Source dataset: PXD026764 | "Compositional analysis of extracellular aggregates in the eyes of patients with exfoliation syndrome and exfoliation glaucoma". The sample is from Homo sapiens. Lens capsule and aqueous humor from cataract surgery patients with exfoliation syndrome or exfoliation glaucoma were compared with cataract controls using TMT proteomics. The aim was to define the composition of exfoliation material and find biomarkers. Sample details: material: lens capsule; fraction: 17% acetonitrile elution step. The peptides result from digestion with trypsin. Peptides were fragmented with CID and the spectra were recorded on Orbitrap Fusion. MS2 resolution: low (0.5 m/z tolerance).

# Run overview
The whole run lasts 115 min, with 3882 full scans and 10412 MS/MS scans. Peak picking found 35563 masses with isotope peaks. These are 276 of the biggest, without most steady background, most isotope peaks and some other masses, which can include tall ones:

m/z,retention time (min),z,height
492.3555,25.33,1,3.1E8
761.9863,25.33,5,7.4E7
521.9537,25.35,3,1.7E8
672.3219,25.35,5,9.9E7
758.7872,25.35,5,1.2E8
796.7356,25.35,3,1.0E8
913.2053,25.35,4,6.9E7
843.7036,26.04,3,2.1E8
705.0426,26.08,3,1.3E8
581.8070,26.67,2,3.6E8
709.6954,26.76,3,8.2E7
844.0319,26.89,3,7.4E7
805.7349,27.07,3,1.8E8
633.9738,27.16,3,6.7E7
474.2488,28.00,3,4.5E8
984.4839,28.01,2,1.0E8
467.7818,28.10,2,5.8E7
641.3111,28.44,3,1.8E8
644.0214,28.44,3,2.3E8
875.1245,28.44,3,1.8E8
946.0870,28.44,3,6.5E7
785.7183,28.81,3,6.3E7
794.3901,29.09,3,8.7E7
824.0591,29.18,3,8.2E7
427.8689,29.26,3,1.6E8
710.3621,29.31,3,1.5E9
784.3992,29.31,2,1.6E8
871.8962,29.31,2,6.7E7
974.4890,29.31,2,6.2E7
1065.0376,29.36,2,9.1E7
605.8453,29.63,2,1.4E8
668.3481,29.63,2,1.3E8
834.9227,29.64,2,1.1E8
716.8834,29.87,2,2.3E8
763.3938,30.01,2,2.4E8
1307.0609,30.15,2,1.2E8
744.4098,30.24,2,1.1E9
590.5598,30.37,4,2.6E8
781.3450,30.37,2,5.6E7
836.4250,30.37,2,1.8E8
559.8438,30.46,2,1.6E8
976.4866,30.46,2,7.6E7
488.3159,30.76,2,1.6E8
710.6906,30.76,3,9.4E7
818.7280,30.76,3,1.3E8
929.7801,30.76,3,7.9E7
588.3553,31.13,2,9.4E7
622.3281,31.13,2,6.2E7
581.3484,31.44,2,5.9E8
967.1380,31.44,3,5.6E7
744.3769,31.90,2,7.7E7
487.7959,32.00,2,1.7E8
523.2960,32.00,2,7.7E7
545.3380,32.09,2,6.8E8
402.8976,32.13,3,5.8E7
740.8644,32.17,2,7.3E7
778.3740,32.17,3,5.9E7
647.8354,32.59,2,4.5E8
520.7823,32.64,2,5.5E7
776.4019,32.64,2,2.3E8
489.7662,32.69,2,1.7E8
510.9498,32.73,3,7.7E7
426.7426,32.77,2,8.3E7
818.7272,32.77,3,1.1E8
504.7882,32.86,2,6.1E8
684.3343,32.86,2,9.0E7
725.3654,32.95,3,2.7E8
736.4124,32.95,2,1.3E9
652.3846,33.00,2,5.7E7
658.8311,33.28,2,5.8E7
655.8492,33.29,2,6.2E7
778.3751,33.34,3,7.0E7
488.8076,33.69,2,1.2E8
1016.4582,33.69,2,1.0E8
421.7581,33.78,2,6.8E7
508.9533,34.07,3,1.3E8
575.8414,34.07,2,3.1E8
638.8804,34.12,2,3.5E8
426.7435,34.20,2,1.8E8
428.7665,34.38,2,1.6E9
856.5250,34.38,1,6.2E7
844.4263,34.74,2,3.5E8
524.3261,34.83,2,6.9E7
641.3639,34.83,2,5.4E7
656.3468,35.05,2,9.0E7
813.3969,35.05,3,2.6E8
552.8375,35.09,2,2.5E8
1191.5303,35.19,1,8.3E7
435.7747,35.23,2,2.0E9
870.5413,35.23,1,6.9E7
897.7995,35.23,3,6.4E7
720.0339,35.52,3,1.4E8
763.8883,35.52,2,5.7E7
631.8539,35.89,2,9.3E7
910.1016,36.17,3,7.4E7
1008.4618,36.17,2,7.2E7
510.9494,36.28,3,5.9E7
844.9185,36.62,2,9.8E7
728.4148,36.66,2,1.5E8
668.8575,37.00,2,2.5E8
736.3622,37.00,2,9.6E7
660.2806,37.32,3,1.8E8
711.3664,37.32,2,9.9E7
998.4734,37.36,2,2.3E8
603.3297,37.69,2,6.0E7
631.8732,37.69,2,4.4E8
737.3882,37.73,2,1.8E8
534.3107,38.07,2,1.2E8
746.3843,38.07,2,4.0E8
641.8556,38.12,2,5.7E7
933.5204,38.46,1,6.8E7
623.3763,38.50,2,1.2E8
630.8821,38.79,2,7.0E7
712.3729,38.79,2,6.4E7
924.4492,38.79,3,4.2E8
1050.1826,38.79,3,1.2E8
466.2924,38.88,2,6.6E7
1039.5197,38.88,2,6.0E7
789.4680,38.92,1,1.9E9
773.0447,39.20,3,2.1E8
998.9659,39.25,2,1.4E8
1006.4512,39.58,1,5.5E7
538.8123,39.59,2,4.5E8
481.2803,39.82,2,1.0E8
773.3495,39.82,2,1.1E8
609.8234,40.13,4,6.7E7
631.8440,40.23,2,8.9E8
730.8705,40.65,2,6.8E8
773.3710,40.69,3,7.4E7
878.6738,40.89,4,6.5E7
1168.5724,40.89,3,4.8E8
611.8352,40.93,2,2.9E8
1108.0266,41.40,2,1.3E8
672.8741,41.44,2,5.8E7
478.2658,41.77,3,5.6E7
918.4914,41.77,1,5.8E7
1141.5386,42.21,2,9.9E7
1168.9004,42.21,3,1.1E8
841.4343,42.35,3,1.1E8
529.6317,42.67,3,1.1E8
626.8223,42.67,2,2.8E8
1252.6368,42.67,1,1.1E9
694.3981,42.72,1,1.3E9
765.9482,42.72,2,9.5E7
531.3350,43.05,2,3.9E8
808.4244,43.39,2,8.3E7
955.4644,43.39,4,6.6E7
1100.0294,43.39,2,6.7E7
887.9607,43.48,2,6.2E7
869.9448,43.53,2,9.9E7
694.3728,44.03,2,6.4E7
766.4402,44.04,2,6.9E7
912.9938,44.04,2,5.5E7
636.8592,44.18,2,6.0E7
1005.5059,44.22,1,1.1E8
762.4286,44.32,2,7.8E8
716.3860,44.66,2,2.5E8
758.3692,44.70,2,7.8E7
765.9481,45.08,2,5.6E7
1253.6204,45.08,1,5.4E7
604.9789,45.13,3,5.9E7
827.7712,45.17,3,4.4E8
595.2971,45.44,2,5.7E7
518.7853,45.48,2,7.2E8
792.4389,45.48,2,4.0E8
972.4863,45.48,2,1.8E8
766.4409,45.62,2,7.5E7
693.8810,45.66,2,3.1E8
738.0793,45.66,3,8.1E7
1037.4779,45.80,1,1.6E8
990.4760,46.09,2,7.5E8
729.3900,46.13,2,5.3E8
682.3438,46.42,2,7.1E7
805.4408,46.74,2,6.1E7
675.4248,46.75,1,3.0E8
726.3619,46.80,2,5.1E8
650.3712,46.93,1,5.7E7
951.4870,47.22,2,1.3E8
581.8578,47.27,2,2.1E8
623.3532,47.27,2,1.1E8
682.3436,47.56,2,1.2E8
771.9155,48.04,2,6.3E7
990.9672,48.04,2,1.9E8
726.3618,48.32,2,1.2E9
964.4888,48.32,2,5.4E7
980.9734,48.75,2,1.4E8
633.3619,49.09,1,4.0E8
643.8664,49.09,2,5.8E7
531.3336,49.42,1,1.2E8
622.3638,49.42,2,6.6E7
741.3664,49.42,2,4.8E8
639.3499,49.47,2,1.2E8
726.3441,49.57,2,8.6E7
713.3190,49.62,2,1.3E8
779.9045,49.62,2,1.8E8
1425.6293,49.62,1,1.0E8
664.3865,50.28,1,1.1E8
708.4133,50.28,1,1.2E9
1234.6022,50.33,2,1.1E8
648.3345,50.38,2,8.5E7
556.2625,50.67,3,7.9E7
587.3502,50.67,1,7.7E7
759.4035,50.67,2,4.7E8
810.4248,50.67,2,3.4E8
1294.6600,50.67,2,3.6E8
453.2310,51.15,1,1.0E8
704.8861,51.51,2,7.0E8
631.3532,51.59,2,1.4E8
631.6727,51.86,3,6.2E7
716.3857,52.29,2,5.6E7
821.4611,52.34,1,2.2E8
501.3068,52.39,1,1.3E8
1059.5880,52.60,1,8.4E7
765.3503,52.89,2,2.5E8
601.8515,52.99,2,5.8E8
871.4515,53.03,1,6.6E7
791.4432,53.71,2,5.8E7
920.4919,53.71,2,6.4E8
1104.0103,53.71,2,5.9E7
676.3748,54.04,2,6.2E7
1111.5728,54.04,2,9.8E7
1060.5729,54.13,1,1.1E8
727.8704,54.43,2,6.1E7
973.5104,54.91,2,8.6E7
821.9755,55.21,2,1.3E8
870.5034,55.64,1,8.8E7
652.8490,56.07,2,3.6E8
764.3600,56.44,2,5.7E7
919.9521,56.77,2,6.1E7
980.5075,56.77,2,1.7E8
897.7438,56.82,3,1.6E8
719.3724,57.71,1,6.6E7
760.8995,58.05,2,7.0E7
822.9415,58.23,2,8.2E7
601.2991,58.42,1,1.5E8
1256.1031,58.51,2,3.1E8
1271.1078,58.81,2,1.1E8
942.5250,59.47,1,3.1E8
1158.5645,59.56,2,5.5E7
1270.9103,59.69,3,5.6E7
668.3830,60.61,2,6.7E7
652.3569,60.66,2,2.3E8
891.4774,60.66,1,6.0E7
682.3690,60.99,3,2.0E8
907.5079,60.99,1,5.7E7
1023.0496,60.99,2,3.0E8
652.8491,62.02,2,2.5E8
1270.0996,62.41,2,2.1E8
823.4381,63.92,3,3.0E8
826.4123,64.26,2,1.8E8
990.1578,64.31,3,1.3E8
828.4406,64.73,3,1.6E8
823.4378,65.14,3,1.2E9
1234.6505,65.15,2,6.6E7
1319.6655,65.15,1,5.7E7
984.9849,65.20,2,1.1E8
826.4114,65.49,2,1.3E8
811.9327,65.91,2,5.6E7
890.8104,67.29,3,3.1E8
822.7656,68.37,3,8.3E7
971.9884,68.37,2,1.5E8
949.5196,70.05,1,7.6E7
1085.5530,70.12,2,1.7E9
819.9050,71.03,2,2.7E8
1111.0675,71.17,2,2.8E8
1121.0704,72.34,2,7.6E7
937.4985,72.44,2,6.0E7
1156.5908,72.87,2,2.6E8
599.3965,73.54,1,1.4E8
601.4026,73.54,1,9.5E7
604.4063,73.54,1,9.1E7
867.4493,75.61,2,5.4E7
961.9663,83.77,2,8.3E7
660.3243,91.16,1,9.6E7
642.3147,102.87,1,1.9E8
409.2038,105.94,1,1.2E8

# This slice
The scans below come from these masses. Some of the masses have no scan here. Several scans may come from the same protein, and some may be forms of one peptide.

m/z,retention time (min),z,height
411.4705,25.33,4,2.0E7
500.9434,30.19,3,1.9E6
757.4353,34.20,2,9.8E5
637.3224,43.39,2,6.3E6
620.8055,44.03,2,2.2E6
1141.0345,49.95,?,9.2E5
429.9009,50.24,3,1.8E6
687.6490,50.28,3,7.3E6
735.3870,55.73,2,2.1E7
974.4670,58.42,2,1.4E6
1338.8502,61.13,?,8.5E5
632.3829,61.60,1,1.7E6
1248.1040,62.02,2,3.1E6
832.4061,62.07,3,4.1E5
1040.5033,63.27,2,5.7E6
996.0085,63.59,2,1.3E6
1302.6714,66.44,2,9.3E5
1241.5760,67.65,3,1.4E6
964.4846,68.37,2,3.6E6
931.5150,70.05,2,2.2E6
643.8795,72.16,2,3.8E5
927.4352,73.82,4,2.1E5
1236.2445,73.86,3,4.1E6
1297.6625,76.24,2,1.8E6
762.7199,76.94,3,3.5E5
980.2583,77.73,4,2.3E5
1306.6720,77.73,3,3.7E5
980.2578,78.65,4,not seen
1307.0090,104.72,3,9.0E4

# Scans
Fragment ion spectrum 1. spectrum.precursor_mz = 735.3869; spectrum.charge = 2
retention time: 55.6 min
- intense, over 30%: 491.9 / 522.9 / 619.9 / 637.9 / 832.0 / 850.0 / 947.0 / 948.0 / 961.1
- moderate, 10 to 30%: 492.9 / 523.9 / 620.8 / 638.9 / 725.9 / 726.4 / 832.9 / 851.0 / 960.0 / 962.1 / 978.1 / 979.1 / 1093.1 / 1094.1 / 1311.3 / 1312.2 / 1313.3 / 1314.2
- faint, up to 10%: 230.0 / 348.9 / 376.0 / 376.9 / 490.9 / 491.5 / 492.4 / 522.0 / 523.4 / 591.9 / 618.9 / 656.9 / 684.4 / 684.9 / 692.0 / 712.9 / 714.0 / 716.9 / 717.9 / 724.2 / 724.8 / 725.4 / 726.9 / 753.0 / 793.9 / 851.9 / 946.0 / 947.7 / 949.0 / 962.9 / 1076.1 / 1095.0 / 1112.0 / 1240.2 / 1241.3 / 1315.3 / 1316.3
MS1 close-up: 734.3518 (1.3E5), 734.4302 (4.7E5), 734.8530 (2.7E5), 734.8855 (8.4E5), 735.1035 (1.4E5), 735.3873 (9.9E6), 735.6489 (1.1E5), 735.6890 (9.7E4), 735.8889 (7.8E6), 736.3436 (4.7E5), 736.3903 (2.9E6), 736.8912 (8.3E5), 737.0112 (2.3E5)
Fragment annotation: 376.0 -> y1, 522.9 -> y2, 637.9 -> y3, 753.0 -> y4, 850.0 -> y5, 978.1 -> y6, 1093.1 -> y7, 491.9 -> b2, 619.9 -> b3, 716.9 -> b4, 832.0 -> b5, 947.0 -> b6, 960.0 -> y6-H2O, 961.1 -> y6-NH3, 348.9 -> a1, 591.9 -> a3, 620.8 -> b3 isotope, 638.9 -> y3 isotope, 832.9 -> b5 isotope, 851.0 -> y5 isotope, 962.1 -> y6-NH3 isotope, 979.1 -> y6 isotope
ID: (+229.16)-FDQPDDFK(+229.16)
Assignment confidence: confident

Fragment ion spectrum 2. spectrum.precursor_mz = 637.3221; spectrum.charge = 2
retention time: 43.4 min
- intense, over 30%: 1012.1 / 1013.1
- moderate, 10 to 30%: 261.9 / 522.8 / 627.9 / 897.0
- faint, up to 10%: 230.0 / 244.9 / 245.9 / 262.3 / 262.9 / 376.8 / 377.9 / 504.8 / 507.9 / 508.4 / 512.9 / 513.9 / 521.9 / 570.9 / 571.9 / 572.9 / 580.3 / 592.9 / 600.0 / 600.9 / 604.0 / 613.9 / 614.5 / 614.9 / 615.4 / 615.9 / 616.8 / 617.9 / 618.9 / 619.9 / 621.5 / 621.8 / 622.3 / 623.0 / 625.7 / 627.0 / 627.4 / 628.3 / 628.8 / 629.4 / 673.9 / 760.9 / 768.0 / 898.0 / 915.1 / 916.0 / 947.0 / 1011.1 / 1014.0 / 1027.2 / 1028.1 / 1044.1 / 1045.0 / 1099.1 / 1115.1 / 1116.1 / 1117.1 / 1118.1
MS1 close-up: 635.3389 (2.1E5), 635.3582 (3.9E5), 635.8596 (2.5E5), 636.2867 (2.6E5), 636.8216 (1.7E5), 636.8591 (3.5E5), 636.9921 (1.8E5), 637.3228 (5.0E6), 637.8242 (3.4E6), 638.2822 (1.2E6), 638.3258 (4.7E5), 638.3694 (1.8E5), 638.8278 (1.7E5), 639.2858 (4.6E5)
Fragment annotation: 261.9 -> y2, 376.8 -> y3, 673.9 -> y6, 760.9 -> y7, 600.0 -> b3, 897.0 -> b6, 1012.1 -> b7, 1099.1 -> b8, 627.9 -> p-H2O++, 600.9 -> b3 isotope, 898.0 -> b6 isotope, 1013.1 -> b7 isotope
ID: (+229.16)-PWSPAEDSR
Assignment confidence: fairly confident

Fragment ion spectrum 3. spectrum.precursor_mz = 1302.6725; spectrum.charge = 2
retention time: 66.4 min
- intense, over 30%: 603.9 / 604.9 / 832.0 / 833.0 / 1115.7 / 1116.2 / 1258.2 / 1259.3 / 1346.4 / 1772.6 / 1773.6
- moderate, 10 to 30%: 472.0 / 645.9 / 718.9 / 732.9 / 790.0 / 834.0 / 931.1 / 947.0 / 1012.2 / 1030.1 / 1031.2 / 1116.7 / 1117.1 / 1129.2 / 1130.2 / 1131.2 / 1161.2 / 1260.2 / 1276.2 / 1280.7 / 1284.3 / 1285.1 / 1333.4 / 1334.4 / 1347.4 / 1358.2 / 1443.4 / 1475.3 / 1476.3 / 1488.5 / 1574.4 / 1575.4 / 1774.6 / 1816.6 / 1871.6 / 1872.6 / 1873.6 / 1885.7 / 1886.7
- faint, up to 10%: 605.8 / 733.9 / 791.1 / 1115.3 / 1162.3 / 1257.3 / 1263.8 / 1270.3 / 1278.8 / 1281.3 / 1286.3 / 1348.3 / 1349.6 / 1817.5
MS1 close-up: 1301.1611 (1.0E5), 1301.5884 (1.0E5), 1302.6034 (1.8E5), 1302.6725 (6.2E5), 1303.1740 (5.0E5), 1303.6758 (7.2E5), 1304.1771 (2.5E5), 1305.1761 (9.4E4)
Fragment annotation: 603.9 -> y5, 718.9 -> y6, 832.0 -> y7, 1161.2 -> y10, 1346.4 -> y12, 1475.3 -> y13, 1574.4 -> y14, 1871.6 -> y17, 472.0 -> b2, 645.9 -> b4, 732.9 -> b5, 931.1 -> b7, 1030.1 -> b8, 1129.2 -> b9, 1258.2 -> b10, 1443.4 -> b12, 1772.6 -> b15, 1885.7 -> b16, 1012.2 -> b8-H2O, 604.9 -> y5 isotope, 733.9 -> b5 isotope, 833.0 -> y7 isotope, 1031.2 -> b8 isotope, 1130.2 -> b9 isotope, 1162.3 -> y10 isotope, 1259.3 -> b10 isotope, 1347.4 -> y12 isotope, 1476.3 -> y13 isotope, 1575.4 -> y14 isotope, 1773.6 -> b15 isotope, 1872.6 -> y17 isotope, 1886.7 -> b16 isotope
ID: (+229.16)-IESSSPTVVEGQTLDLN(+0.98)C(+57.02)VVAR
Assignment confidence: fairly confident

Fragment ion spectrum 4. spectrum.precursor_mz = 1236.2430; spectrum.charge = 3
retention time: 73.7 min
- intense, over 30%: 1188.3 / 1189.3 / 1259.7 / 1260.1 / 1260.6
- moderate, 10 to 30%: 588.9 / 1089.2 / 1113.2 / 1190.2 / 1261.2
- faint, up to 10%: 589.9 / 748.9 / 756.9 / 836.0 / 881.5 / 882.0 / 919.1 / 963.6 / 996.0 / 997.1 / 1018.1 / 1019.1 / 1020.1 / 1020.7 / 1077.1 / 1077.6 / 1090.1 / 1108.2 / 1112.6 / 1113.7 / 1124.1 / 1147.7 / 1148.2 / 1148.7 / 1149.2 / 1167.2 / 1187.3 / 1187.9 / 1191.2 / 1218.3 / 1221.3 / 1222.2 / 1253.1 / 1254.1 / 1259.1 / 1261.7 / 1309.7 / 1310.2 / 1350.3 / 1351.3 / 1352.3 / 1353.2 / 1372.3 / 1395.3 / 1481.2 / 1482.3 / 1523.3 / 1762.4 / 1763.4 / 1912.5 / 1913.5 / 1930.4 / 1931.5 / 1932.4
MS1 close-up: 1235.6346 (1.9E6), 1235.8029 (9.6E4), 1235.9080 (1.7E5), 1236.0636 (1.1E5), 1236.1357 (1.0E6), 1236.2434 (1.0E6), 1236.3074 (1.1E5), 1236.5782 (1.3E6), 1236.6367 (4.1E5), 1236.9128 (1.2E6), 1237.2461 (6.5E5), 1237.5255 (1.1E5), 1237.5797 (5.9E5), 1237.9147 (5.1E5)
Fragment annotation: 588.9 -> y5, 748.9 -> y6, 836.0 -> y7, 996.0 -> y8, 1124.1 -> y9, 1253.1 -> y10, 1352.3 -> y11, 1481.2 -> y12, 1762.4 -> y15, 1260.1 -> y22++, 919.1 -> b7, 1018.1 -> b8, 1089.2 -> b9, 1188.3 -> b10, 1113.2 -> b20++, 963.6 -> b17-H2O++, 1218.3 -> b22-H2O++, 589.9 -> y5 isotope, 997.1 -> y8 isotope, 1019.1 -> b8 isotope, 1090.1 -> b9 isotope, 1189.3 -> b10 isotope, 1254.1 -> y10 isotope, 1353.2 -> y11 isotope, 1482.3 -> y12 isotope, 1763.4 -> y15 isotope
ID: (+229.16)-VSGISMDVAVPEETGQDPALEVEQC(+57.02)SC(+57.02)PPGYR
Assignment confidence: fairly confident

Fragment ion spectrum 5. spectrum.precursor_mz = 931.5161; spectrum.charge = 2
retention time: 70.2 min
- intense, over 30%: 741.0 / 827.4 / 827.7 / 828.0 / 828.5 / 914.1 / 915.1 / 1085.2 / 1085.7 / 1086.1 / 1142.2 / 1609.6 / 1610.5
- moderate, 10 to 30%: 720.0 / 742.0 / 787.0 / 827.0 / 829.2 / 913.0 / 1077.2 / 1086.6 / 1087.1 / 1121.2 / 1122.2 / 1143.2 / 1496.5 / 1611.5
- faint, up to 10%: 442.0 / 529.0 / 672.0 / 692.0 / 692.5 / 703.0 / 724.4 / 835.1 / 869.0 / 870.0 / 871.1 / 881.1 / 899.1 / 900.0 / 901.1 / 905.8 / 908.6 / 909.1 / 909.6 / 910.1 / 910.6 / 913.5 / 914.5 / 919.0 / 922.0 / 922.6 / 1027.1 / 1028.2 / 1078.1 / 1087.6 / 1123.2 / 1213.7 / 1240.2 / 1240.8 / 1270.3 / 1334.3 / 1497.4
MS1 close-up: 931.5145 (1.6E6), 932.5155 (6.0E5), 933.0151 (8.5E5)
Fragment annotation: 720.0 -> y6, 835.1 -> y7, 1121.2 -> y10, 442.0 -> b2, 529.0 -> b3, 741.0 -> b5, 899.1 -> b7, 1027.1 -> b8, 1142.2 -> b9, 1270.3 -> b10, 1496.5 -> b12, 1609.6 -> b13, 703.0 -> y6-NH3, 881.1 -> b7-H2O, 742.0 -> b5 isotope, 1122.2 -> y10 isotope, 1143.2 -> b9 isotope, 1497.4 -> b12 isotope, 1610.5 -> b13 isotope
ID: (+229.16)-LVSPDGTQDQLLLPH
Assignment confidence: confident

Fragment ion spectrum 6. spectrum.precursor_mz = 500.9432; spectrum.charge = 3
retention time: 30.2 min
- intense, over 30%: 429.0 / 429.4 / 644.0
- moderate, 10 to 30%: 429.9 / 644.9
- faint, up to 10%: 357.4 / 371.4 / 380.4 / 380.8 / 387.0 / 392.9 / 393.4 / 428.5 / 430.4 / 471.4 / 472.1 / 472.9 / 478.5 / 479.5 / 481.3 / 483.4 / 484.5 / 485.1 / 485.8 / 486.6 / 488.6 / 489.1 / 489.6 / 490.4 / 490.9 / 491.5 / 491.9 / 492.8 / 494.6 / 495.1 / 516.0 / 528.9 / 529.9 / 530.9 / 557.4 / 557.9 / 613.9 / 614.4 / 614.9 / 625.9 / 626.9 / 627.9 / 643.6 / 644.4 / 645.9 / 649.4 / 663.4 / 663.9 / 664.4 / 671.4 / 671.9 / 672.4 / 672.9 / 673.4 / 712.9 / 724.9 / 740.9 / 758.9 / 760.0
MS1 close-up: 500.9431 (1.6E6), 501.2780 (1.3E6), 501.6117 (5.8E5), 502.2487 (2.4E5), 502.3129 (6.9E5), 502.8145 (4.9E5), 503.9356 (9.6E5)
Fragment annotation: 644.4 -> y5, 429.4 -> b5++
ID: (+229.16)-C(+57.02)RPVN(+0.98)QEIVR
Assignment confidence: leaning
Runners-up: (+229.16)-C(+57.02)RPVNQ(+0.98)EIVR (doubtful)

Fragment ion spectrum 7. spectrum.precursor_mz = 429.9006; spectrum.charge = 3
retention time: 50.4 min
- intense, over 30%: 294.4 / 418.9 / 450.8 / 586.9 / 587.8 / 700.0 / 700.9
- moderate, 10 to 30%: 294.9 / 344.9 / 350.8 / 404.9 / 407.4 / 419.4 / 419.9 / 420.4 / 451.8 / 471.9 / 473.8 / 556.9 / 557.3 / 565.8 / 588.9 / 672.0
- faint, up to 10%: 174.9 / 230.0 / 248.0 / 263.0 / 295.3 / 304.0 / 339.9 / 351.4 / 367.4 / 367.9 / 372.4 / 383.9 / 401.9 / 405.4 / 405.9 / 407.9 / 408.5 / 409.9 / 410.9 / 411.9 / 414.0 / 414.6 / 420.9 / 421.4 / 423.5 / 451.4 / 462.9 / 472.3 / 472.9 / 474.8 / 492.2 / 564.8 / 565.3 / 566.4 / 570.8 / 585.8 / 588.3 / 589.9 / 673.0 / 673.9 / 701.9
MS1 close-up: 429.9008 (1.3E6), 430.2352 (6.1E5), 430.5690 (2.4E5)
Fragment annotation: 304.0 -> y2, 450.8 -> y3, 587.8 -> y4, 294.4 -> y4++, 407.4 -> y6++, 471.9 -> y7++, 344.9 -> b1, 473.8 -> b2, 586.9 -> b3, 700.0 -> b4, 418.9 -> b5++, 556.9 -> b7++, 462.9 -> y7-H2O++, 350.8 -> y5++ or b4++, 474.8 -> b2 isotope
ID: (+229.16)-N(+0.98)ELLHFER
Assignment confidence: confident

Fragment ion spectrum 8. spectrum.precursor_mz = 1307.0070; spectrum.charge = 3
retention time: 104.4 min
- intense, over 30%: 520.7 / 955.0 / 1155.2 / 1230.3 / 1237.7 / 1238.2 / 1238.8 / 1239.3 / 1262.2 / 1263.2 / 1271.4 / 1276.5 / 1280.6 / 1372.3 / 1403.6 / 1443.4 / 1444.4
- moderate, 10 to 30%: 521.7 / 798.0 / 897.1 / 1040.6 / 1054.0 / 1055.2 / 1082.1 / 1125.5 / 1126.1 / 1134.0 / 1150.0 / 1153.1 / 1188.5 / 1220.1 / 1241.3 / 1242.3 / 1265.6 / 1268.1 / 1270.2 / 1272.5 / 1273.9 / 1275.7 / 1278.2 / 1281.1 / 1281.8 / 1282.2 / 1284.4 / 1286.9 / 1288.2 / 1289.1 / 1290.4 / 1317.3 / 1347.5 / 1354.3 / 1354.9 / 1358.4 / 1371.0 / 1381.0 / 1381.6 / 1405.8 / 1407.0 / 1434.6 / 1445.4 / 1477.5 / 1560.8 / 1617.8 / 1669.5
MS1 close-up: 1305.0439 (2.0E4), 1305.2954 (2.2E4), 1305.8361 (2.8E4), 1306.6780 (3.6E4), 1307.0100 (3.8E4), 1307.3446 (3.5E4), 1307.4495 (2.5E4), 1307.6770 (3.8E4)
Fragment annotation: -
ID: not identified

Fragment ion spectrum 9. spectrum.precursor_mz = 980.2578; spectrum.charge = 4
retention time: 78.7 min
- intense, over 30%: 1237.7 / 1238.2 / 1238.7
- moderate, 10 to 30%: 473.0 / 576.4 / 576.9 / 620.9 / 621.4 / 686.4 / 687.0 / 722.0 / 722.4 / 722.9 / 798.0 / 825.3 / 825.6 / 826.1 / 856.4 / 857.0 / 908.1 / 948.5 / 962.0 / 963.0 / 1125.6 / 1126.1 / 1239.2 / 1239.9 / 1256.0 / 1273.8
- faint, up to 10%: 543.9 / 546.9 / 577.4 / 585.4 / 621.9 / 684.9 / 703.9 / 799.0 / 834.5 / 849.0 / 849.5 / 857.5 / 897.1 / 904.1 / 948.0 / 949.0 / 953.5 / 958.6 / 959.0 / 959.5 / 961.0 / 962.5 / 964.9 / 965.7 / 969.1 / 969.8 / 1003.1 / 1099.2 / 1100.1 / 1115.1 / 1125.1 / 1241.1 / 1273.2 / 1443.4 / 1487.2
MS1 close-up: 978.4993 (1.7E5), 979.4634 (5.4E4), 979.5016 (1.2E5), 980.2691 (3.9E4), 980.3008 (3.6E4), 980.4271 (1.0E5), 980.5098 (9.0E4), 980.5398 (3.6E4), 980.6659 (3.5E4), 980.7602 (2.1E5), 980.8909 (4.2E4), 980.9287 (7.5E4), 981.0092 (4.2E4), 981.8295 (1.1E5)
Fragment annotation: 1125.6 -> y21++, 1238.2 -> y24++, 1273.8 -> y25++, 849.5 -> y25+++, 687.0 -> b11++
ID: (+229.16)-QVEVIVDTGAMAPGAPQVQAEEAELTVEAGHTATLR
Assignment confidence: fairly confident

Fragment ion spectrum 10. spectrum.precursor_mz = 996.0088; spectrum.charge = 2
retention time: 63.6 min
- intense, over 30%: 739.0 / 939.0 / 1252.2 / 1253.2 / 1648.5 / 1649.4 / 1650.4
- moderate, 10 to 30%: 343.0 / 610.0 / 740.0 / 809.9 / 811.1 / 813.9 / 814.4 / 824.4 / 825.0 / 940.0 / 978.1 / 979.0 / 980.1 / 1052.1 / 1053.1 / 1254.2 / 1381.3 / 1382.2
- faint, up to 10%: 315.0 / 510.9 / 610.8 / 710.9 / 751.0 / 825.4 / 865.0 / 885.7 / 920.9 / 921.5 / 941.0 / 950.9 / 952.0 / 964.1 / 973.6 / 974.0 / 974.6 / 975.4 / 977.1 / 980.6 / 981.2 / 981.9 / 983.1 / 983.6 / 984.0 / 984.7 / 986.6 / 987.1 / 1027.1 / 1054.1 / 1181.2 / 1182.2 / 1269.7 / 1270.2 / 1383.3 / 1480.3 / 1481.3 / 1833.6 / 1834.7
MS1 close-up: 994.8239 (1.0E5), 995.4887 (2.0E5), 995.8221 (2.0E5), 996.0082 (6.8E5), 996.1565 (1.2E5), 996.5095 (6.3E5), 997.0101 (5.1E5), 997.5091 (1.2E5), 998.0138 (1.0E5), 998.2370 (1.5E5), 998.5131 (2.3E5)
Fragment annotation: 740.0 -> y5, 811.1 -> y6, 939.0 -> y7, 1252.2 -> y10, 1381.3 -> y11, 1480.3 -> y12, 1648.5 -> y14, 824.4 -> y14++, 343.0 -> b1, 510.9 -> b3, 610.0 -> b4, 739.0 -> b5, 1052.1 -> b8, 315.0 -> a1, 986.6 -> p-H2O++, 940.0 -> y7 isotope, 1053.1 -> b8 isotope, 1253.2 -> y10 isotope, 1382.2 -> y11 isotope, 1481.3 -> y12 isotope, 1649.4 -> y14 isotope
ID: (+229.16)-LPAVEPTDQAQ(+0.98)YLC(+57.02)R
Assignment confidence: fairly confident

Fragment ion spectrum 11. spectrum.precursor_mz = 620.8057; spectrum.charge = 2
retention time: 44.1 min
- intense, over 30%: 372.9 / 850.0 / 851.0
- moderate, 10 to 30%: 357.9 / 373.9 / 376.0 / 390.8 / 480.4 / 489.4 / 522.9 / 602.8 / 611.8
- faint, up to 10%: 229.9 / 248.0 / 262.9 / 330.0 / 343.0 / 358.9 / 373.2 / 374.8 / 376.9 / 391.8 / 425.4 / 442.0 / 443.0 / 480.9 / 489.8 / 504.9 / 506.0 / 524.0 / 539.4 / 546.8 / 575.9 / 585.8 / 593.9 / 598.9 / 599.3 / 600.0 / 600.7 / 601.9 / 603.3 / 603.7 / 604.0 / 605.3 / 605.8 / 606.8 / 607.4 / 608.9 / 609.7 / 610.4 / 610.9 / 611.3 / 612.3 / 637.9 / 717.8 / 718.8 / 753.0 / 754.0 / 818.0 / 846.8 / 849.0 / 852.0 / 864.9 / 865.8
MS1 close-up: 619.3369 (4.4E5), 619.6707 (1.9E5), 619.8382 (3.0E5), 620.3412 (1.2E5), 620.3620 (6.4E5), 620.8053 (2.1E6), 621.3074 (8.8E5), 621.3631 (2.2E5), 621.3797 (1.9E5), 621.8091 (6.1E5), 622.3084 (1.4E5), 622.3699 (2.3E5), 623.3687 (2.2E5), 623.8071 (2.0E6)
Relative to scan 1, the neutral mass is about 229.16 Da lighter. Shared peaks include scan 1's y1, y2, y3, y4 and y5. Moved by the same mass: that scan's b3 to 390.8, b5 to 602.8, b6 to 717.8.
Fragment annotation: 376.0 -> y1, 522.9 -> y2, 637.9 -> y3, 753.0 -> y4, 850.0 -> y5, 489.4 -> y6++, 390.8 -> b3, 602.8 -> b5, 717.8 -> b6, 864.9 -> b7, 357.9 -> y1-H2O, 506.0 -> y2-NH3, 480.4 -> y6-H2O++, 372.9 -> b3-H2O, 585.8 -> b5-NH3, 611.3 -> p-H2O++, 391.8 -> b3 isotope, 524.0 -> y2 isotope, 718.8 -> b6 isotope, 754.0 -> y4 isotope, 851.0 -> y5 isotope, 865.8 -> b7 isotope
ID: FDQPDDFK(+229.16)
Assignment confidence: confident

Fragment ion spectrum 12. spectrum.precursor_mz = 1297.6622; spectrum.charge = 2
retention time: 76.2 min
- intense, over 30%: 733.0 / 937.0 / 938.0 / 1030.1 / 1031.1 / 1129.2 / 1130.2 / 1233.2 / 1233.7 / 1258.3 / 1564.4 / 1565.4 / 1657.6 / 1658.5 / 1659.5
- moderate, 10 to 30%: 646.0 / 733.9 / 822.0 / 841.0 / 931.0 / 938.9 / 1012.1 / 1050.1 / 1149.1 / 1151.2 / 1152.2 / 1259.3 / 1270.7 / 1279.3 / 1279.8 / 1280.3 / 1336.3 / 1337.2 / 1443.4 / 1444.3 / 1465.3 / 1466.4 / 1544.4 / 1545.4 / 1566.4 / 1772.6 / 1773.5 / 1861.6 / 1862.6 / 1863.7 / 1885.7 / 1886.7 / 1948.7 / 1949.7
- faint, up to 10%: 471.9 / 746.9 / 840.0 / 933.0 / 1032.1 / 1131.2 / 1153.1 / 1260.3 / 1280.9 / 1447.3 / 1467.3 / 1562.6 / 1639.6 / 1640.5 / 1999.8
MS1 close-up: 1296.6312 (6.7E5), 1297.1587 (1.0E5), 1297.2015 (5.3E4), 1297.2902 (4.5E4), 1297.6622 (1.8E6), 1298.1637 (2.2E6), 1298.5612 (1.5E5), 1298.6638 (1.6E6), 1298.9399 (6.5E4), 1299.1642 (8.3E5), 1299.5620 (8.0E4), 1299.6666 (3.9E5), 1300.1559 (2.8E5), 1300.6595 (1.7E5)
Compared with scan 3, the neutral mass is about 10.02 Da lighter. The peaks in common include that scan's b4, b5, b8, b9, b10, b12, b15 and b16. Moved by the same mass: that scan's y7 to 822.0, y10 to 1151.2, y12 to 1336.3, y13 to 1465.3, y14 to 1564.4.
Fragment annotation: 822.0 -> y7, 937.0 -> y8, 1050.1 -> y9, 1151.2 -> y10, 1279.3 -> y11, 1336.3 -> y12, 1465.3 -> y13, 1564.4 -> y14, 1861.6 -> y17, 1948.7 -> y18, 471.9 -> b2, 646.0 -> b4, 733.0 -> b5, 1030.1 -> b8, 1129.2 -> b9, 1258.3 -> b10, 1443.4 -> b12, 1544.4 -> b13, 1657.6 -> b14, 1772.6 -> b15, 1885.7 -> b16, 1999.8 -> b17, 1447.3 -> y13-H2O, 1012.1 -> b8-H2O, 1639.6 -> b14-H2O, 733.9 -> b5 isotope, 938.0 -> y8 isotope, 1031.1 -> b8 isotope, 1130.2 -> b9 isotope, 1152.2 -> y10 isotope, 1259.3 -> b10 isotope, 1337.2 -> y12 isotope, 1444.3 -> b12 isotope, 1466.4 -> y13 isotope, 1545.4 -> b13 isotope, 1565.4 -> y14 isotope, 1658.5 -> b14 isotope, 1773.5 -> b15 isotope, 1862.6 -> y17 isotope, 1886.7 -> b16 isotope, 1949.7 -> y18 isotope
ID: (+229.16)-IESSSPTVVEGQTLDLNC(+47.98)VVAR
Assignment confidence: leaning

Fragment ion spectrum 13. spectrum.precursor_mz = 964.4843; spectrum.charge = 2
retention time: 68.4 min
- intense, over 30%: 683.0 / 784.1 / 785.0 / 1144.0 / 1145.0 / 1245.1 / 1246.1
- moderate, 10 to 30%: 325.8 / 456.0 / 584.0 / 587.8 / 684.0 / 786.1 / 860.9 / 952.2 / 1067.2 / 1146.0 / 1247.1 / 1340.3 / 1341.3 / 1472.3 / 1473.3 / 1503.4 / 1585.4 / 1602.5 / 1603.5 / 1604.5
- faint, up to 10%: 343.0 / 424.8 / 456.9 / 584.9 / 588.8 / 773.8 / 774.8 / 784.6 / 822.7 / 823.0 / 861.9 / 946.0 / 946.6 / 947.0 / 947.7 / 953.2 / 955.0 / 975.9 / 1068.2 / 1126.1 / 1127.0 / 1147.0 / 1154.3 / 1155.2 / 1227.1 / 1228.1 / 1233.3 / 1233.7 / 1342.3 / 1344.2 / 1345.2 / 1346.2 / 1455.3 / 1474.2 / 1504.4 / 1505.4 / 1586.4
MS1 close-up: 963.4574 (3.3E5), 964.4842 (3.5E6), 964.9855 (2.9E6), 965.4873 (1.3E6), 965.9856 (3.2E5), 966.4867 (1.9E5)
Fragment annotation: 325.8 -> y2, 424.8 -> y3, 587.8 -> y4, 773.8 -> y6, 860.9 -> y7, 975.9 -> y8, 1144.0 -> y10, 1245.1 -> y11, 1344.2 -> y12, 1472.3 -> y13, 1585.4 -> y14, 343.0 -> b1, 456.0 -> b2, 584.0 -> b3, 683.0 -> b4, 784.1 -> b5, 952.2 -> b7, 1067.2 -> b8, 1154.3 -> b9, 1340.3 -> b11, 1503.4 -> b12, 1602.5 -> b13, 1126.1 -> y10-H2O, 1227.1 -> y11-H2O, 1455.3 -> y13-NH3, 456.9 -> b2 isotope, 584.9 -> b3 isotope, 588.8 -> y4 isotope, 684.0 -> b4 isotope, 774.8 -> y6 isotope, 861.9 -> y7 isotope, 953.2 -> b7 isotope, 1068.2 -> b8 isotope, 1145.0 -> y10 isotope, 1155.2 -> b9 isotope, 1246.1 -> y11 isotope, 1341.3 -> b11 isotope, 1345.2 -> y12 isotope, 1473.3 -> y13 isotope, 1504.4 -> b12 isotope, 1586.4 -> y14 isotope, 1603.5 -> b13 isotope
ID: (+229.16)-LLQVTPADSGEYVC(+47.98)R
Assignment confidence: fairly confident

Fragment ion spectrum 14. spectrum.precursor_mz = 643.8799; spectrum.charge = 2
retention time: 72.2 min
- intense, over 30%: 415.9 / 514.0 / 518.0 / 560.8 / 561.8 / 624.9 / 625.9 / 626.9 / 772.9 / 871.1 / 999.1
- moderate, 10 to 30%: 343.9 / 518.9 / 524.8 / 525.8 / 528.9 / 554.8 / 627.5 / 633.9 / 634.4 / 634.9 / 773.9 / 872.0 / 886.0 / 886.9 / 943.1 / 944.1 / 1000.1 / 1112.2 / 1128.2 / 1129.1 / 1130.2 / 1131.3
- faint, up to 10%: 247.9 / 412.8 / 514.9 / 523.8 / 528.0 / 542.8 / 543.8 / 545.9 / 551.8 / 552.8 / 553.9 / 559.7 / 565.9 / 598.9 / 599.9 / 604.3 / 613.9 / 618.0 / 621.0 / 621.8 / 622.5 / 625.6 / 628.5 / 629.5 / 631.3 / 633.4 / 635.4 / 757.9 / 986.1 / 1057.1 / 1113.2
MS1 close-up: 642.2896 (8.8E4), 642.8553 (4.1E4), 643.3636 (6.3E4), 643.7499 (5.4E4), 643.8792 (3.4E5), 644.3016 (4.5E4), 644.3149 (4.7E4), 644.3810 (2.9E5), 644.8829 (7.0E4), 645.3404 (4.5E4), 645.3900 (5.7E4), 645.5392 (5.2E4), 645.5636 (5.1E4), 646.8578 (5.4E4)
Fragment annotation: 514.0 -> y4, 757.9 -> y6, 871.1 -> y7, 986.1 -> y8, 415.9 -> b2, 528.9 -> b3, 772.9 -> b5, 886.0 -> b6, 999.1 -> b7, 1112.2 -> b8, 625.9 -> b4-H2O or y5-NH3, 514.9 -> y4 isotope, 773.9 -> b5 isotope, 872.0 -> y7 isotope, 886.9 -> b6 isotope, 1000.1 -> b7 isotope, 1113.2 -> b8 isotope
ID: (+229.16)-ADLDELLIR
Assignment confidence: fairly confident

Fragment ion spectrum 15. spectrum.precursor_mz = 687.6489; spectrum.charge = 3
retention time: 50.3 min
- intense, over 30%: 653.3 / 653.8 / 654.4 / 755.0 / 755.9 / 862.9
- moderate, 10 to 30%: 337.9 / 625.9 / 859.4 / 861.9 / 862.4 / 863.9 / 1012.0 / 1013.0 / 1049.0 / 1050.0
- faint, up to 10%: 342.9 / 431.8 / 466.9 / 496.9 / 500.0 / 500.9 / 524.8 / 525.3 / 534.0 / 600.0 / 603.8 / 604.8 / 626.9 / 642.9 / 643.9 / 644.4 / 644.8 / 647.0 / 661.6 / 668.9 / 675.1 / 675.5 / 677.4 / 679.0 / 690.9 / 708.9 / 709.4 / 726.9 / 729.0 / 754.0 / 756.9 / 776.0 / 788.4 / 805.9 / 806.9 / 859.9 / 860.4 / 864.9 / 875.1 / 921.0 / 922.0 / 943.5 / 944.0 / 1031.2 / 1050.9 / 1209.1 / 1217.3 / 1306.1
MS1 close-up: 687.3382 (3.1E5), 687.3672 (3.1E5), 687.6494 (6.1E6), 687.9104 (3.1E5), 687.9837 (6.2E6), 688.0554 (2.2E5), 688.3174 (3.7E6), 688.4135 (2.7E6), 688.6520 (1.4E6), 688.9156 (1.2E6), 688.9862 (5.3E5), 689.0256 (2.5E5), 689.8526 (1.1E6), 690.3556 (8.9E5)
Fragment annotation: 337.9 -> y2, 466.9 -> y3, 603.8 -> y4, 690.9 -> y5, 805.9 -> y6, 862.9 -> y7, 431.8 -> y7++, 1049.0 -> y8, 524.8 -> y8++, 1209.1 -> y9, 1306.1 -> y10, 653.3 -> y10++, 859.4 -> y14++, 342.9 -> b1, 496.9 -> b3, 625.9 -> b4, 755.0 -> b5, 1012.0 -> b7, 729.0 -> b11++, 861.9 -> b13++, 626.9 -> b4 isotope, 755.9 -> b5 isotope, 806.9 -> y6 isotope, 863.9 -> y7 isotope, 1013.0 -> b7 isotope, 1050.0 -> y8 isotope
ID: (+229.16)-LPGEEPC(+57.02)WGDSHEYR
Assignment confidence: confident

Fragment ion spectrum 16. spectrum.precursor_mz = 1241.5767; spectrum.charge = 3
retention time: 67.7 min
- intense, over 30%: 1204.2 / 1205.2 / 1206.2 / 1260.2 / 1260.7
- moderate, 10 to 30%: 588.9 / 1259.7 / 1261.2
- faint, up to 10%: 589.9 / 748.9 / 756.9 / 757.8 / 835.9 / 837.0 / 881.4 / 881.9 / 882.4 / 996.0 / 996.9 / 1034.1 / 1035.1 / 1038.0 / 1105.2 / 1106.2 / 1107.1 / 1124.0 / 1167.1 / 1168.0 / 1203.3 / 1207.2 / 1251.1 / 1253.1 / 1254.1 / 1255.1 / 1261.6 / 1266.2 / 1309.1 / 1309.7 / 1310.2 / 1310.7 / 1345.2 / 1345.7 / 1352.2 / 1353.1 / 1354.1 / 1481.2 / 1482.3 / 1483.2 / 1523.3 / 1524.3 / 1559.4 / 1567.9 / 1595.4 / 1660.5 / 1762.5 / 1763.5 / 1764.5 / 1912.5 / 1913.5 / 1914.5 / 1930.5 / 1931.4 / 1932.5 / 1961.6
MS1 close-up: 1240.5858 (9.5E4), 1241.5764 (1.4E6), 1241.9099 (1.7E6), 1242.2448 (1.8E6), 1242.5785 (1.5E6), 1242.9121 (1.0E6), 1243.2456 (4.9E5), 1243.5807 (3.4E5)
Against scan 4, this peptide measures about 16.00 Da heavier. The peaks in common include that scan's y7, y8, y9, y10, y11, y12, y15 and y22++. Shifted by that mass: scan 4's b8 to 1034.1, b9 to 1105.2, b10 to 1204.2.
Fragment annotation: 588.9 -> y5, 748.9 -> y6, 835.9 -> y7, 996.0 -> y8, 1124.0 -> y9, 1253.1 -> y10, 1352.2 -> y11, 1481.2 -> y12, 1762.5 -> y15, 1260.2 -> y22++, 1309.1 -> y23++, 1034.1 -> b8, 1105.2 -> b9, 1204.2 -> b10, 1559.4 -> b13, 1660.5 -> b14, 589.9 -> y5 isotope, 837.0 -> y7 isotope, 996.9 -> y8 isotope, 1035.1 -> b8 isotope, 1205.2 -> b10 isotope, 1254.1 -> y10 isotope, 1353.1 -> y11 isotope, 1482.3 -> y12 isotope
ID: (+229.16)-VSGISM(+15.99)DVAVPEETGQDPALEVEQC(+57.02)SC(+57.02)PPGYR
Assignment confidence: fairly confident

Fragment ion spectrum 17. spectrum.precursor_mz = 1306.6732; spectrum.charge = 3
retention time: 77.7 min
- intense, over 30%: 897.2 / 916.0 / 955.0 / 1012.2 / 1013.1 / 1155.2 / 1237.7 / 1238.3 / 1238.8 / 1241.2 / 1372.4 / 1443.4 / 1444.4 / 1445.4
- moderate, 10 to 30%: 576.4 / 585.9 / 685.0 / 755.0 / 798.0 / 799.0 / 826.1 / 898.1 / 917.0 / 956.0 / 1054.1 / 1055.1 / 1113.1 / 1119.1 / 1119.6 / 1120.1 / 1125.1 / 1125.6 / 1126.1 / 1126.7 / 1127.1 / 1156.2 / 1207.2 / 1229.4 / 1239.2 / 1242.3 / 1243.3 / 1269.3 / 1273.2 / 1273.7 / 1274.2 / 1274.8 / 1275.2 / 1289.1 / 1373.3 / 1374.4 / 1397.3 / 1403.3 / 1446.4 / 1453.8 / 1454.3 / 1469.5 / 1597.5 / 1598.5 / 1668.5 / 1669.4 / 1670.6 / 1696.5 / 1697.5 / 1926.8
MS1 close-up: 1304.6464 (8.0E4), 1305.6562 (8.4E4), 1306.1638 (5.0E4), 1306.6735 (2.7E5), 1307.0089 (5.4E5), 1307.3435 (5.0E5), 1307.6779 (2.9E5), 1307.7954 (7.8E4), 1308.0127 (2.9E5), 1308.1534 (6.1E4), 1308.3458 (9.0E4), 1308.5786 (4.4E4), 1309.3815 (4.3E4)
The same neutral mass as scan 9, in a different charge state. Shared peaks include scan 9's y21++, y24++ and y25++.
Fragment annotation: 755.0 -> y7, 826.1 -> y8, 1054.1 -> y10, 1155.2 -> y11, 1397.3 -> y13, 1125.6 -> y21++, 1238.3 -> y24++, 1273.7 -> y25++, 1403.3 -> y28++, 1453.8 -> y29++, 585.9 -> b3, 685.0 -> b4, 798.0 -> b5, 897.2 -> b6, 1012.2 -> b7, 1113.1 -> b8, 1372.4 -> b11, 1443.4 -> b12, 1668.5 -> b15, 1444.4 -> y29-H2O++, 1597.5 -> y15 or b14, 799.0 -> b5 isotope, 898.1 -> b6 isotope, 1013.1 -> b7 isotope, 1055.1 -> y10 isotope, 1156.2 -> y11 isotope, 1373.3 -> b11 isotope, 1669.4 -> b15 isotope
ID: (+229.16)-QVEVIVDTGAMAPGAPQVQAEEAELTVEAGHTATLR
Assignment confidence: confident

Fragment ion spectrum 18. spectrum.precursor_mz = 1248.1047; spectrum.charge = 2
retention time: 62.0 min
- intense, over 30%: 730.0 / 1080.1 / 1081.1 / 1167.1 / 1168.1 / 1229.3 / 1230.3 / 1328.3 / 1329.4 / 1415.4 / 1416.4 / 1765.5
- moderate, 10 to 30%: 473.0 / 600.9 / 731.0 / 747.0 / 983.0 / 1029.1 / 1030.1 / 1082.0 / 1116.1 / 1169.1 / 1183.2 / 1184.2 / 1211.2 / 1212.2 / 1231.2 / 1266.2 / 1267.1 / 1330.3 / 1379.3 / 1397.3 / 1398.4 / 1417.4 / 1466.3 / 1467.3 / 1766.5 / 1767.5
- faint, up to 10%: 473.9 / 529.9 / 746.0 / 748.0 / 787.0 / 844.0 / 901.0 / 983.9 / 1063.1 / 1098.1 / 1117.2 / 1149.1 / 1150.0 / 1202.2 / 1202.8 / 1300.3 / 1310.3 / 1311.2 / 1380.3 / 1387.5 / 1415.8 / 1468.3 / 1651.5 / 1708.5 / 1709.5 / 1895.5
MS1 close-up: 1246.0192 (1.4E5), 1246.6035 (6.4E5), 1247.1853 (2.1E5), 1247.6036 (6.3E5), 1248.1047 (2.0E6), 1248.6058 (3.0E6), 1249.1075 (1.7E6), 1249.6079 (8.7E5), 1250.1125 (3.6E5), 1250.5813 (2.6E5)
Fragment annotation: 983.0 -> y8, 1080.1 -> y9, 1167.1 -> y10, 1266.2 -> y11, 1379.3 -> y12, 1466.3 -> y13, 1651.5 -> y15, 1708.5 -> y16, 1765.5 -> y17, 473.0 -> b3, 529.9 -> b4, 600.9 -> b5, 730.0 -> b6, 787.0 -> b7, 844.0 -> b8, 901.0 -> b9, 1029.1 -> b10, 1116.1 -> b11, 1229.3 -> b12, 1328.3 -> b13, 1415.4 -> b14, 1063.1 -> y9-NH3, 1149.1 -> y10-H2O, 1211.2 -> b12-H2O, 1310.3 -> b13-H2O, 1311.2 -> b13-NH3, 1397.3 -> b14-H2O, 1387.5 -> a14, 731.0 -> b6 isotope, 983.9 -> y8 isotope, 1030.1 -> b10 isotope, 1081.1 -> y9 isotope, 1117.2 -> b11 isotope, 1168.1 -> y10 isotope, 1267.1 -> y11 isotope, 1329.4 -> b13 isotope, 1380.3 -> y12 isotope, 1467.3 -> y13 isotope, 1709.5 -> y16 isotope, 1766.5 -> y17 isotope
ID: (+229.16)-TAAGAEGGGQSLVSPGSC(+57.02)LEDFR
Assignment confidence: confident

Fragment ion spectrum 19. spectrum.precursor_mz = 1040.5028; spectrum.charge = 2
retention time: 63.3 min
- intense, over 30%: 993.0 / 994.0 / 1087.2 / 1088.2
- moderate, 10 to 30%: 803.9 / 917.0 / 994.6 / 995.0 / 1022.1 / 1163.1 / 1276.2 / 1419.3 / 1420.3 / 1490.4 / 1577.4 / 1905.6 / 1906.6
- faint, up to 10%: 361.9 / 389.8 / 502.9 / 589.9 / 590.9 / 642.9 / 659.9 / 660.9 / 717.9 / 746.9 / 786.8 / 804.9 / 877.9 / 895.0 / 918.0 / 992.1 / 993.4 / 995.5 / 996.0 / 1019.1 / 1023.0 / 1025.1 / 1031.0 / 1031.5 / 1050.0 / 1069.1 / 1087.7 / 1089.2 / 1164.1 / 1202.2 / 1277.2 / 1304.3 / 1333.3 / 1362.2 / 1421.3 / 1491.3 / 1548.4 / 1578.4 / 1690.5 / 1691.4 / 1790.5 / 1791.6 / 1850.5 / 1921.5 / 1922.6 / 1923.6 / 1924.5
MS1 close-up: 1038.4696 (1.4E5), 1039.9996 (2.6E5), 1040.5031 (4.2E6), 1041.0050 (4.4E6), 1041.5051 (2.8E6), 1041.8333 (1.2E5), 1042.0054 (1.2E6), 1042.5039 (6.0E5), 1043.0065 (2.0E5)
Fragment annotation: 659.9 -> y6, 746.9 -> y7, 803.9 -> y8, 917.0 -> y9, 1087.2 -> y11, 1202.2 -> y12, 1362.2 -> y13, 1419.3 -> y14, 1490.4 -> y15, 1577.4 -> y16, 1690.5 -> y17, 389.8 -> b1, 502.9 -> b2, 589.9 -> b3, 660.9 -> b4, 717.9 -> b5, 993.0 -> b7, 1050.0 -> b8, 1163.1 -> b9, 1276.2 -> b10, 1333.3 -> b11, 1548.4 -> b14, 1790.5 -> b16, 1905.6 -> b17, 1069.1 -> y11-H2O, 361.9 -> a1, 1022.1 -> a8, 1031.0 -> p-H2O++, 590.9 -> b3 isotope, 804.9 -> y8 isotope, 918.0 -> y9 isotope, 1164.1 -> b9 isotope, 1277.2 -> b10 isotope, 1491.3 -> y15 isotope, 1578.4 -> y16 isotope, 1691.4 -> y17 isotope, 1791.6 -> b16 isotope, 1906.6 -> b17 isotope
ID: (+229.16)-C(+57.02)LSAGC(+57.02)DGLLGSGALEDR
Assignment confidence: confident

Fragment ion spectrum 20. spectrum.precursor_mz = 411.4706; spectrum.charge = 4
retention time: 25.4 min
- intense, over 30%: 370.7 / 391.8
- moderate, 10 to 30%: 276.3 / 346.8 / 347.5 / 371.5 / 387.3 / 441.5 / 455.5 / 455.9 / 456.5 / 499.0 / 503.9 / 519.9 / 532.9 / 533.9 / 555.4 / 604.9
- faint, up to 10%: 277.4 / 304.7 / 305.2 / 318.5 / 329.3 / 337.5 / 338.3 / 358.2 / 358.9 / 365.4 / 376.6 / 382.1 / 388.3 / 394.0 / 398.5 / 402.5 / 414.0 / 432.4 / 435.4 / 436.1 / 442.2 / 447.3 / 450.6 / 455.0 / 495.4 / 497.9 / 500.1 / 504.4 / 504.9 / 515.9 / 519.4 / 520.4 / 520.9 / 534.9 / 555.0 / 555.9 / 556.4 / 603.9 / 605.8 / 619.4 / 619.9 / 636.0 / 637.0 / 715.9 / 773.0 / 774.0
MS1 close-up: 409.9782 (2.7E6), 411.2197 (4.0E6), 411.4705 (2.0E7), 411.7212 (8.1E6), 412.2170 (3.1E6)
Fragment annotation: 532.9 -> y4, 503.9 -> y8++, 442.2 -> b2, 499.0 -> b3, 636.0 -> b4, 387.3 -> b5++, 455.5 -> b6++, 519.9 -> b7++, 555.4 -> b8++, 370.7 -> b8+++, 456.5 -> b10+++, 515.9 -> y4-NH3, 500.1 -> b3 isotope, 637.0 -> b4 isotope
ID: (+229.16)-VLGHHHQ(+0.98)AQETR
Assignment confidence: tentative
Runners-up: (+229.16)-VLGHHHQAQ(+0.98)ETR (doubtful)

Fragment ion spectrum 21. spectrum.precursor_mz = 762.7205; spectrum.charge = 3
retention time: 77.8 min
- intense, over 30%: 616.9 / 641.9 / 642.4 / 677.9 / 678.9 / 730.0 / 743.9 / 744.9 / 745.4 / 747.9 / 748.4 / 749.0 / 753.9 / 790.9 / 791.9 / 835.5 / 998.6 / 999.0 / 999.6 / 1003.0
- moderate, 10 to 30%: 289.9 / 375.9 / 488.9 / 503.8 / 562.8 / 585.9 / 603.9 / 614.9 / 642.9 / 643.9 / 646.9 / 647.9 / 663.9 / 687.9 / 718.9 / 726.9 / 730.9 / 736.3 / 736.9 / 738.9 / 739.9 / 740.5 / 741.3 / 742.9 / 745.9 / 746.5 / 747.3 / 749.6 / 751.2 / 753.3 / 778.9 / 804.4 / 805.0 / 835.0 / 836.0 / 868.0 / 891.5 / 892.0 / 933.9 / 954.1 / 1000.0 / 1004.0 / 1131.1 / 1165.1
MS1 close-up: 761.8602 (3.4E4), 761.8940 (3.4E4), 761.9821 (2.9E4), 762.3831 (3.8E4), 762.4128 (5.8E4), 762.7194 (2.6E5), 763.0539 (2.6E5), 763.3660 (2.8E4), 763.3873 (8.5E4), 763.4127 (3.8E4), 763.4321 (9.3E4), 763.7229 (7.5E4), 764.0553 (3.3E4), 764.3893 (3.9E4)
Fragment annotation: 289.9 -> y2, 503.8 -> y4, 616.9 -> y5, 730.0 -> y6, 954.1 -> y8, 641.9 -> y11++, 748.4 -> y13++, 804.4 -> y14++, 562.8 -> b3, 677.9 -> b4, 790.9 -> b5, 1003.0 -> b7, 778.9 -> b12++, 835.5 -> b13++, 891.5 -> b14++, 999.0 -> b16++, 678.9 -> b4 isotope, 730.9 -> y6 isotope, 791.9 -> b5 isotope, 1004.0 -> b7 isotope
ID: (+229.16)-AFDDIPN(+0.98)SELSHLIVDDR
Assignment confidence: fairly confident

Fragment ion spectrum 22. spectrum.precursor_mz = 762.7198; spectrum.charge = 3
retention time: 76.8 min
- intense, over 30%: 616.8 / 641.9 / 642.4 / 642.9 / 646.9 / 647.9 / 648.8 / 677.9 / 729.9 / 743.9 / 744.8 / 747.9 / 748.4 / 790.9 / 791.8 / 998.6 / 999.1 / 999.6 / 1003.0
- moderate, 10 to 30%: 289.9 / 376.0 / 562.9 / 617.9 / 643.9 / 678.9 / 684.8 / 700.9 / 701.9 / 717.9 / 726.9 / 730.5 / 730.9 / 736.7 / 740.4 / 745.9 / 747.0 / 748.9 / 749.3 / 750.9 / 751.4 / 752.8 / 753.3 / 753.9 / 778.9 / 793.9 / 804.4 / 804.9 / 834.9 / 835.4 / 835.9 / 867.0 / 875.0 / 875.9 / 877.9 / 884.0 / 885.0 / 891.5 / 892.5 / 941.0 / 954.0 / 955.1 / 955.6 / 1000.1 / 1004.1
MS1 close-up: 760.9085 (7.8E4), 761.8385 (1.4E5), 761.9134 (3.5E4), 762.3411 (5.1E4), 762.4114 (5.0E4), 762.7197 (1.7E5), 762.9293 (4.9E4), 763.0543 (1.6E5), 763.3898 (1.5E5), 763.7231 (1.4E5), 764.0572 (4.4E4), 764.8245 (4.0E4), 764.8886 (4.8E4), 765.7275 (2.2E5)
Same precursor as scan 21. Recurring here: that scan's b4, b5, b7, b13++, b16++, y2, y8 and y11++.
Fragment annotation: 289.9 -> y2, 867.0 -> y7, 954.0 -> y8, 641.9 -> y11++, 747.9 -> y13++, 804.9 -> y14++, 562.9 -> b3, 677.9 -> b4, 790.9 -> b5, 1003.0 -> b7, 835.4 -> b13++, 999.1 -> b16++, 678.9 -> b4 isotope, 791.8 -> b5 isotope
ID: (+229.16)-AFDDIPN(+0.98)SELSHLIVDDR
Assignment confidence: fairly confident

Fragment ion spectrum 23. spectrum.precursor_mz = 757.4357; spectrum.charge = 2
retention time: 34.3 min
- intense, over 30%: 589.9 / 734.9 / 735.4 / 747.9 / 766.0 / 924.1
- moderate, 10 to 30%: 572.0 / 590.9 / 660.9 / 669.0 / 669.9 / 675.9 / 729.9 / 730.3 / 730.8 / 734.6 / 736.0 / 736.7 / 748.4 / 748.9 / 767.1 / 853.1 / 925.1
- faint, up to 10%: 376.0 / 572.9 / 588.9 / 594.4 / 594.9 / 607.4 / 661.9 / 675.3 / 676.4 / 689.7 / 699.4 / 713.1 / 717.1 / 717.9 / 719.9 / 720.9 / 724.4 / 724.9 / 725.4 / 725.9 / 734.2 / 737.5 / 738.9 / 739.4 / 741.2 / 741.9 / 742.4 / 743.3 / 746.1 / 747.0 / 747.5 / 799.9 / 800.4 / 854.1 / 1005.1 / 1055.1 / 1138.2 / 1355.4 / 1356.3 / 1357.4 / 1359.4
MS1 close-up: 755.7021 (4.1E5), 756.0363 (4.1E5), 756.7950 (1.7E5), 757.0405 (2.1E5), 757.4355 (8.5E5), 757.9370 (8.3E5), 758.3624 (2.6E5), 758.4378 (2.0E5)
Fragment annotation: 376.0 -> y1, 572.0 -> y3, 669.0 -> y4, 766.0 -> y5, 853.1 -> y6, 589.9 -> b4, 660.9 -> b5, 1138.2 -> b10, 729.9 -> b6-H2O, 924.1 -> y7 or b8-H2O, 590.9 -> b4 isotope, 661.9 -> b5 isotope, 669.9 -> y4 isotope, 767.1 -> y5 isotope, 854.1 -> y6 isotope
ID: (+229.16)-SASDASPPPVK(+229.16)
Assignment confidence: confident

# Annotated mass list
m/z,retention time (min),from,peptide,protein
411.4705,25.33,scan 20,(+229.16)-VLGHHHQ(+0.98)AQETR (site uncertain),ADAMTSL5
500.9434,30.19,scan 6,(+229.16)-C(+57.02)RPVN(+0.98)QEIVR (site uncertain),HSPG2
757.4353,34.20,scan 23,(+229.16)-SASDASPPPVK(+229.16),HSPG2
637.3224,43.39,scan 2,(+229.16)-PWSPAEDSR,ADAMTSL5
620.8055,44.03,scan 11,FDQPDDFK(+229.16),HSPG2
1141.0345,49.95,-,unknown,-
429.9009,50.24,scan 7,(+229.16)-N(+0.98)ELLHFER,HSPG2
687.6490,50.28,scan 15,(+229.16)-LPGEEPC(+57.02)WGDSHEYR,ADAMTSL5
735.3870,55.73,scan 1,(+229.16)-FDQPDDFK(+229.16),HSPG2
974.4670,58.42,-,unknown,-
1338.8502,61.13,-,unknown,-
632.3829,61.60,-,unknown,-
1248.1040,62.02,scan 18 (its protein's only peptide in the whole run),(+229.16)-TAAGAEGGGQSLVSPGSC(+57.02)LEDFR,COL4A6 (rests on one peptide)
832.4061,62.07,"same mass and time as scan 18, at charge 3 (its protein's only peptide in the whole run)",(+229.16)-TAAGAEGGGQSLVSPGSC(+57.02)LEDFR,COL4A6 (rests on one peptide)
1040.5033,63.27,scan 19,(+229.16)-C(+57.02)LSAGC(+57.02)DGLLGSGALEDR,ADAMTSL5
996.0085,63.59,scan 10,(+229.16)-LPAVEPTDQAQ(+0.98)YLC(+57.02)R,HSPG2
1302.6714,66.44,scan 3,(+229.16)-IESSSPTVVEGQTLDLN(+0.98)C(+57.02)VVAR,HSPG2
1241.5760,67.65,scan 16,(+229.16)-VSGISM(+15.99)DVAVPEETGQDPALEVEQC(+57.02)SC(+57.02)PPGYR,HSPG2
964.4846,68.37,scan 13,(+229.16)-LLQVTPADSGEYVC(+47.98)R,HSPG2
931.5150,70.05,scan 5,(+229.16)-LVSPDGTQDQLLLPH,ADAMTSL5
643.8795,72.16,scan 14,(+229.16)-ADLDELLIR,HSPG2
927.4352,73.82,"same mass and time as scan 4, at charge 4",(+229.16)-VSGISMDVAVPEETGQDPALEVEQC(+57.02)SC(+57.02)PPGYR,HSPG2
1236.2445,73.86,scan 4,(+229.16)-VSGISMDVAVPEETGQDPALEVEQC(+57.02)SC(+57.02)PPGYR,HSPG2
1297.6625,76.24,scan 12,(+229.16)-IESSSPTVVEGQTLDLNC(+47.98)VVAR (uncertain),"HSPG2, if the peptide is right"
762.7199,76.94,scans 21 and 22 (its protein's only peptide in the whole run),(+229.16)-AFDDIPN(+0.98)SELSHLIVDDR,CHST12 (rests on one peptide)
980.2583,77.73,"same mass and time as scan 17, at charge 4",(+229.16)-QVEVIVDTGAMAPGAPQVQAEEAELTVEAGHTATLR,HSPG2
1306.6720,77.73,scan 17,(+229.16)-QVEVIVDTGAMAPGAPQVQAEEAELTVEAGHTATLR,HSPG2
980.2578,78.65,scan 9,(+229.16)-QVEVIVDTGAMAPGAPQVQAEEAELTVEAGHTATLR,HSPG2
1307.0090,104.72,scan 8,unknown,-

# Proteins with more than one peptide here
- Scans 1, 3, 4, 6, 7, 9, 10, 11, 13, 14, 16, 17 and 23: 10 peptides of Basement membrane-specific heparan sulfate proteoglycan core protein (HSPG2, P98160). These scans cover residues 544-551, 869-878, 1102-1133, 1486-1494, 1920-1934, 2044-2054, 2490-2504, 2634-2655, 3197-3232 and 3347-3354 of its 4391 residues. Scan 12 may belong here too.
- Scans 2, 5, 15, 19 and 20: 5 peptides of ADAMTS-like protein 5 (ADAMTSL5, Q6ZMM2). These scans cover residues 75-89, 172-189, 387-398, 443-457 and 463-471 of its 481 residues.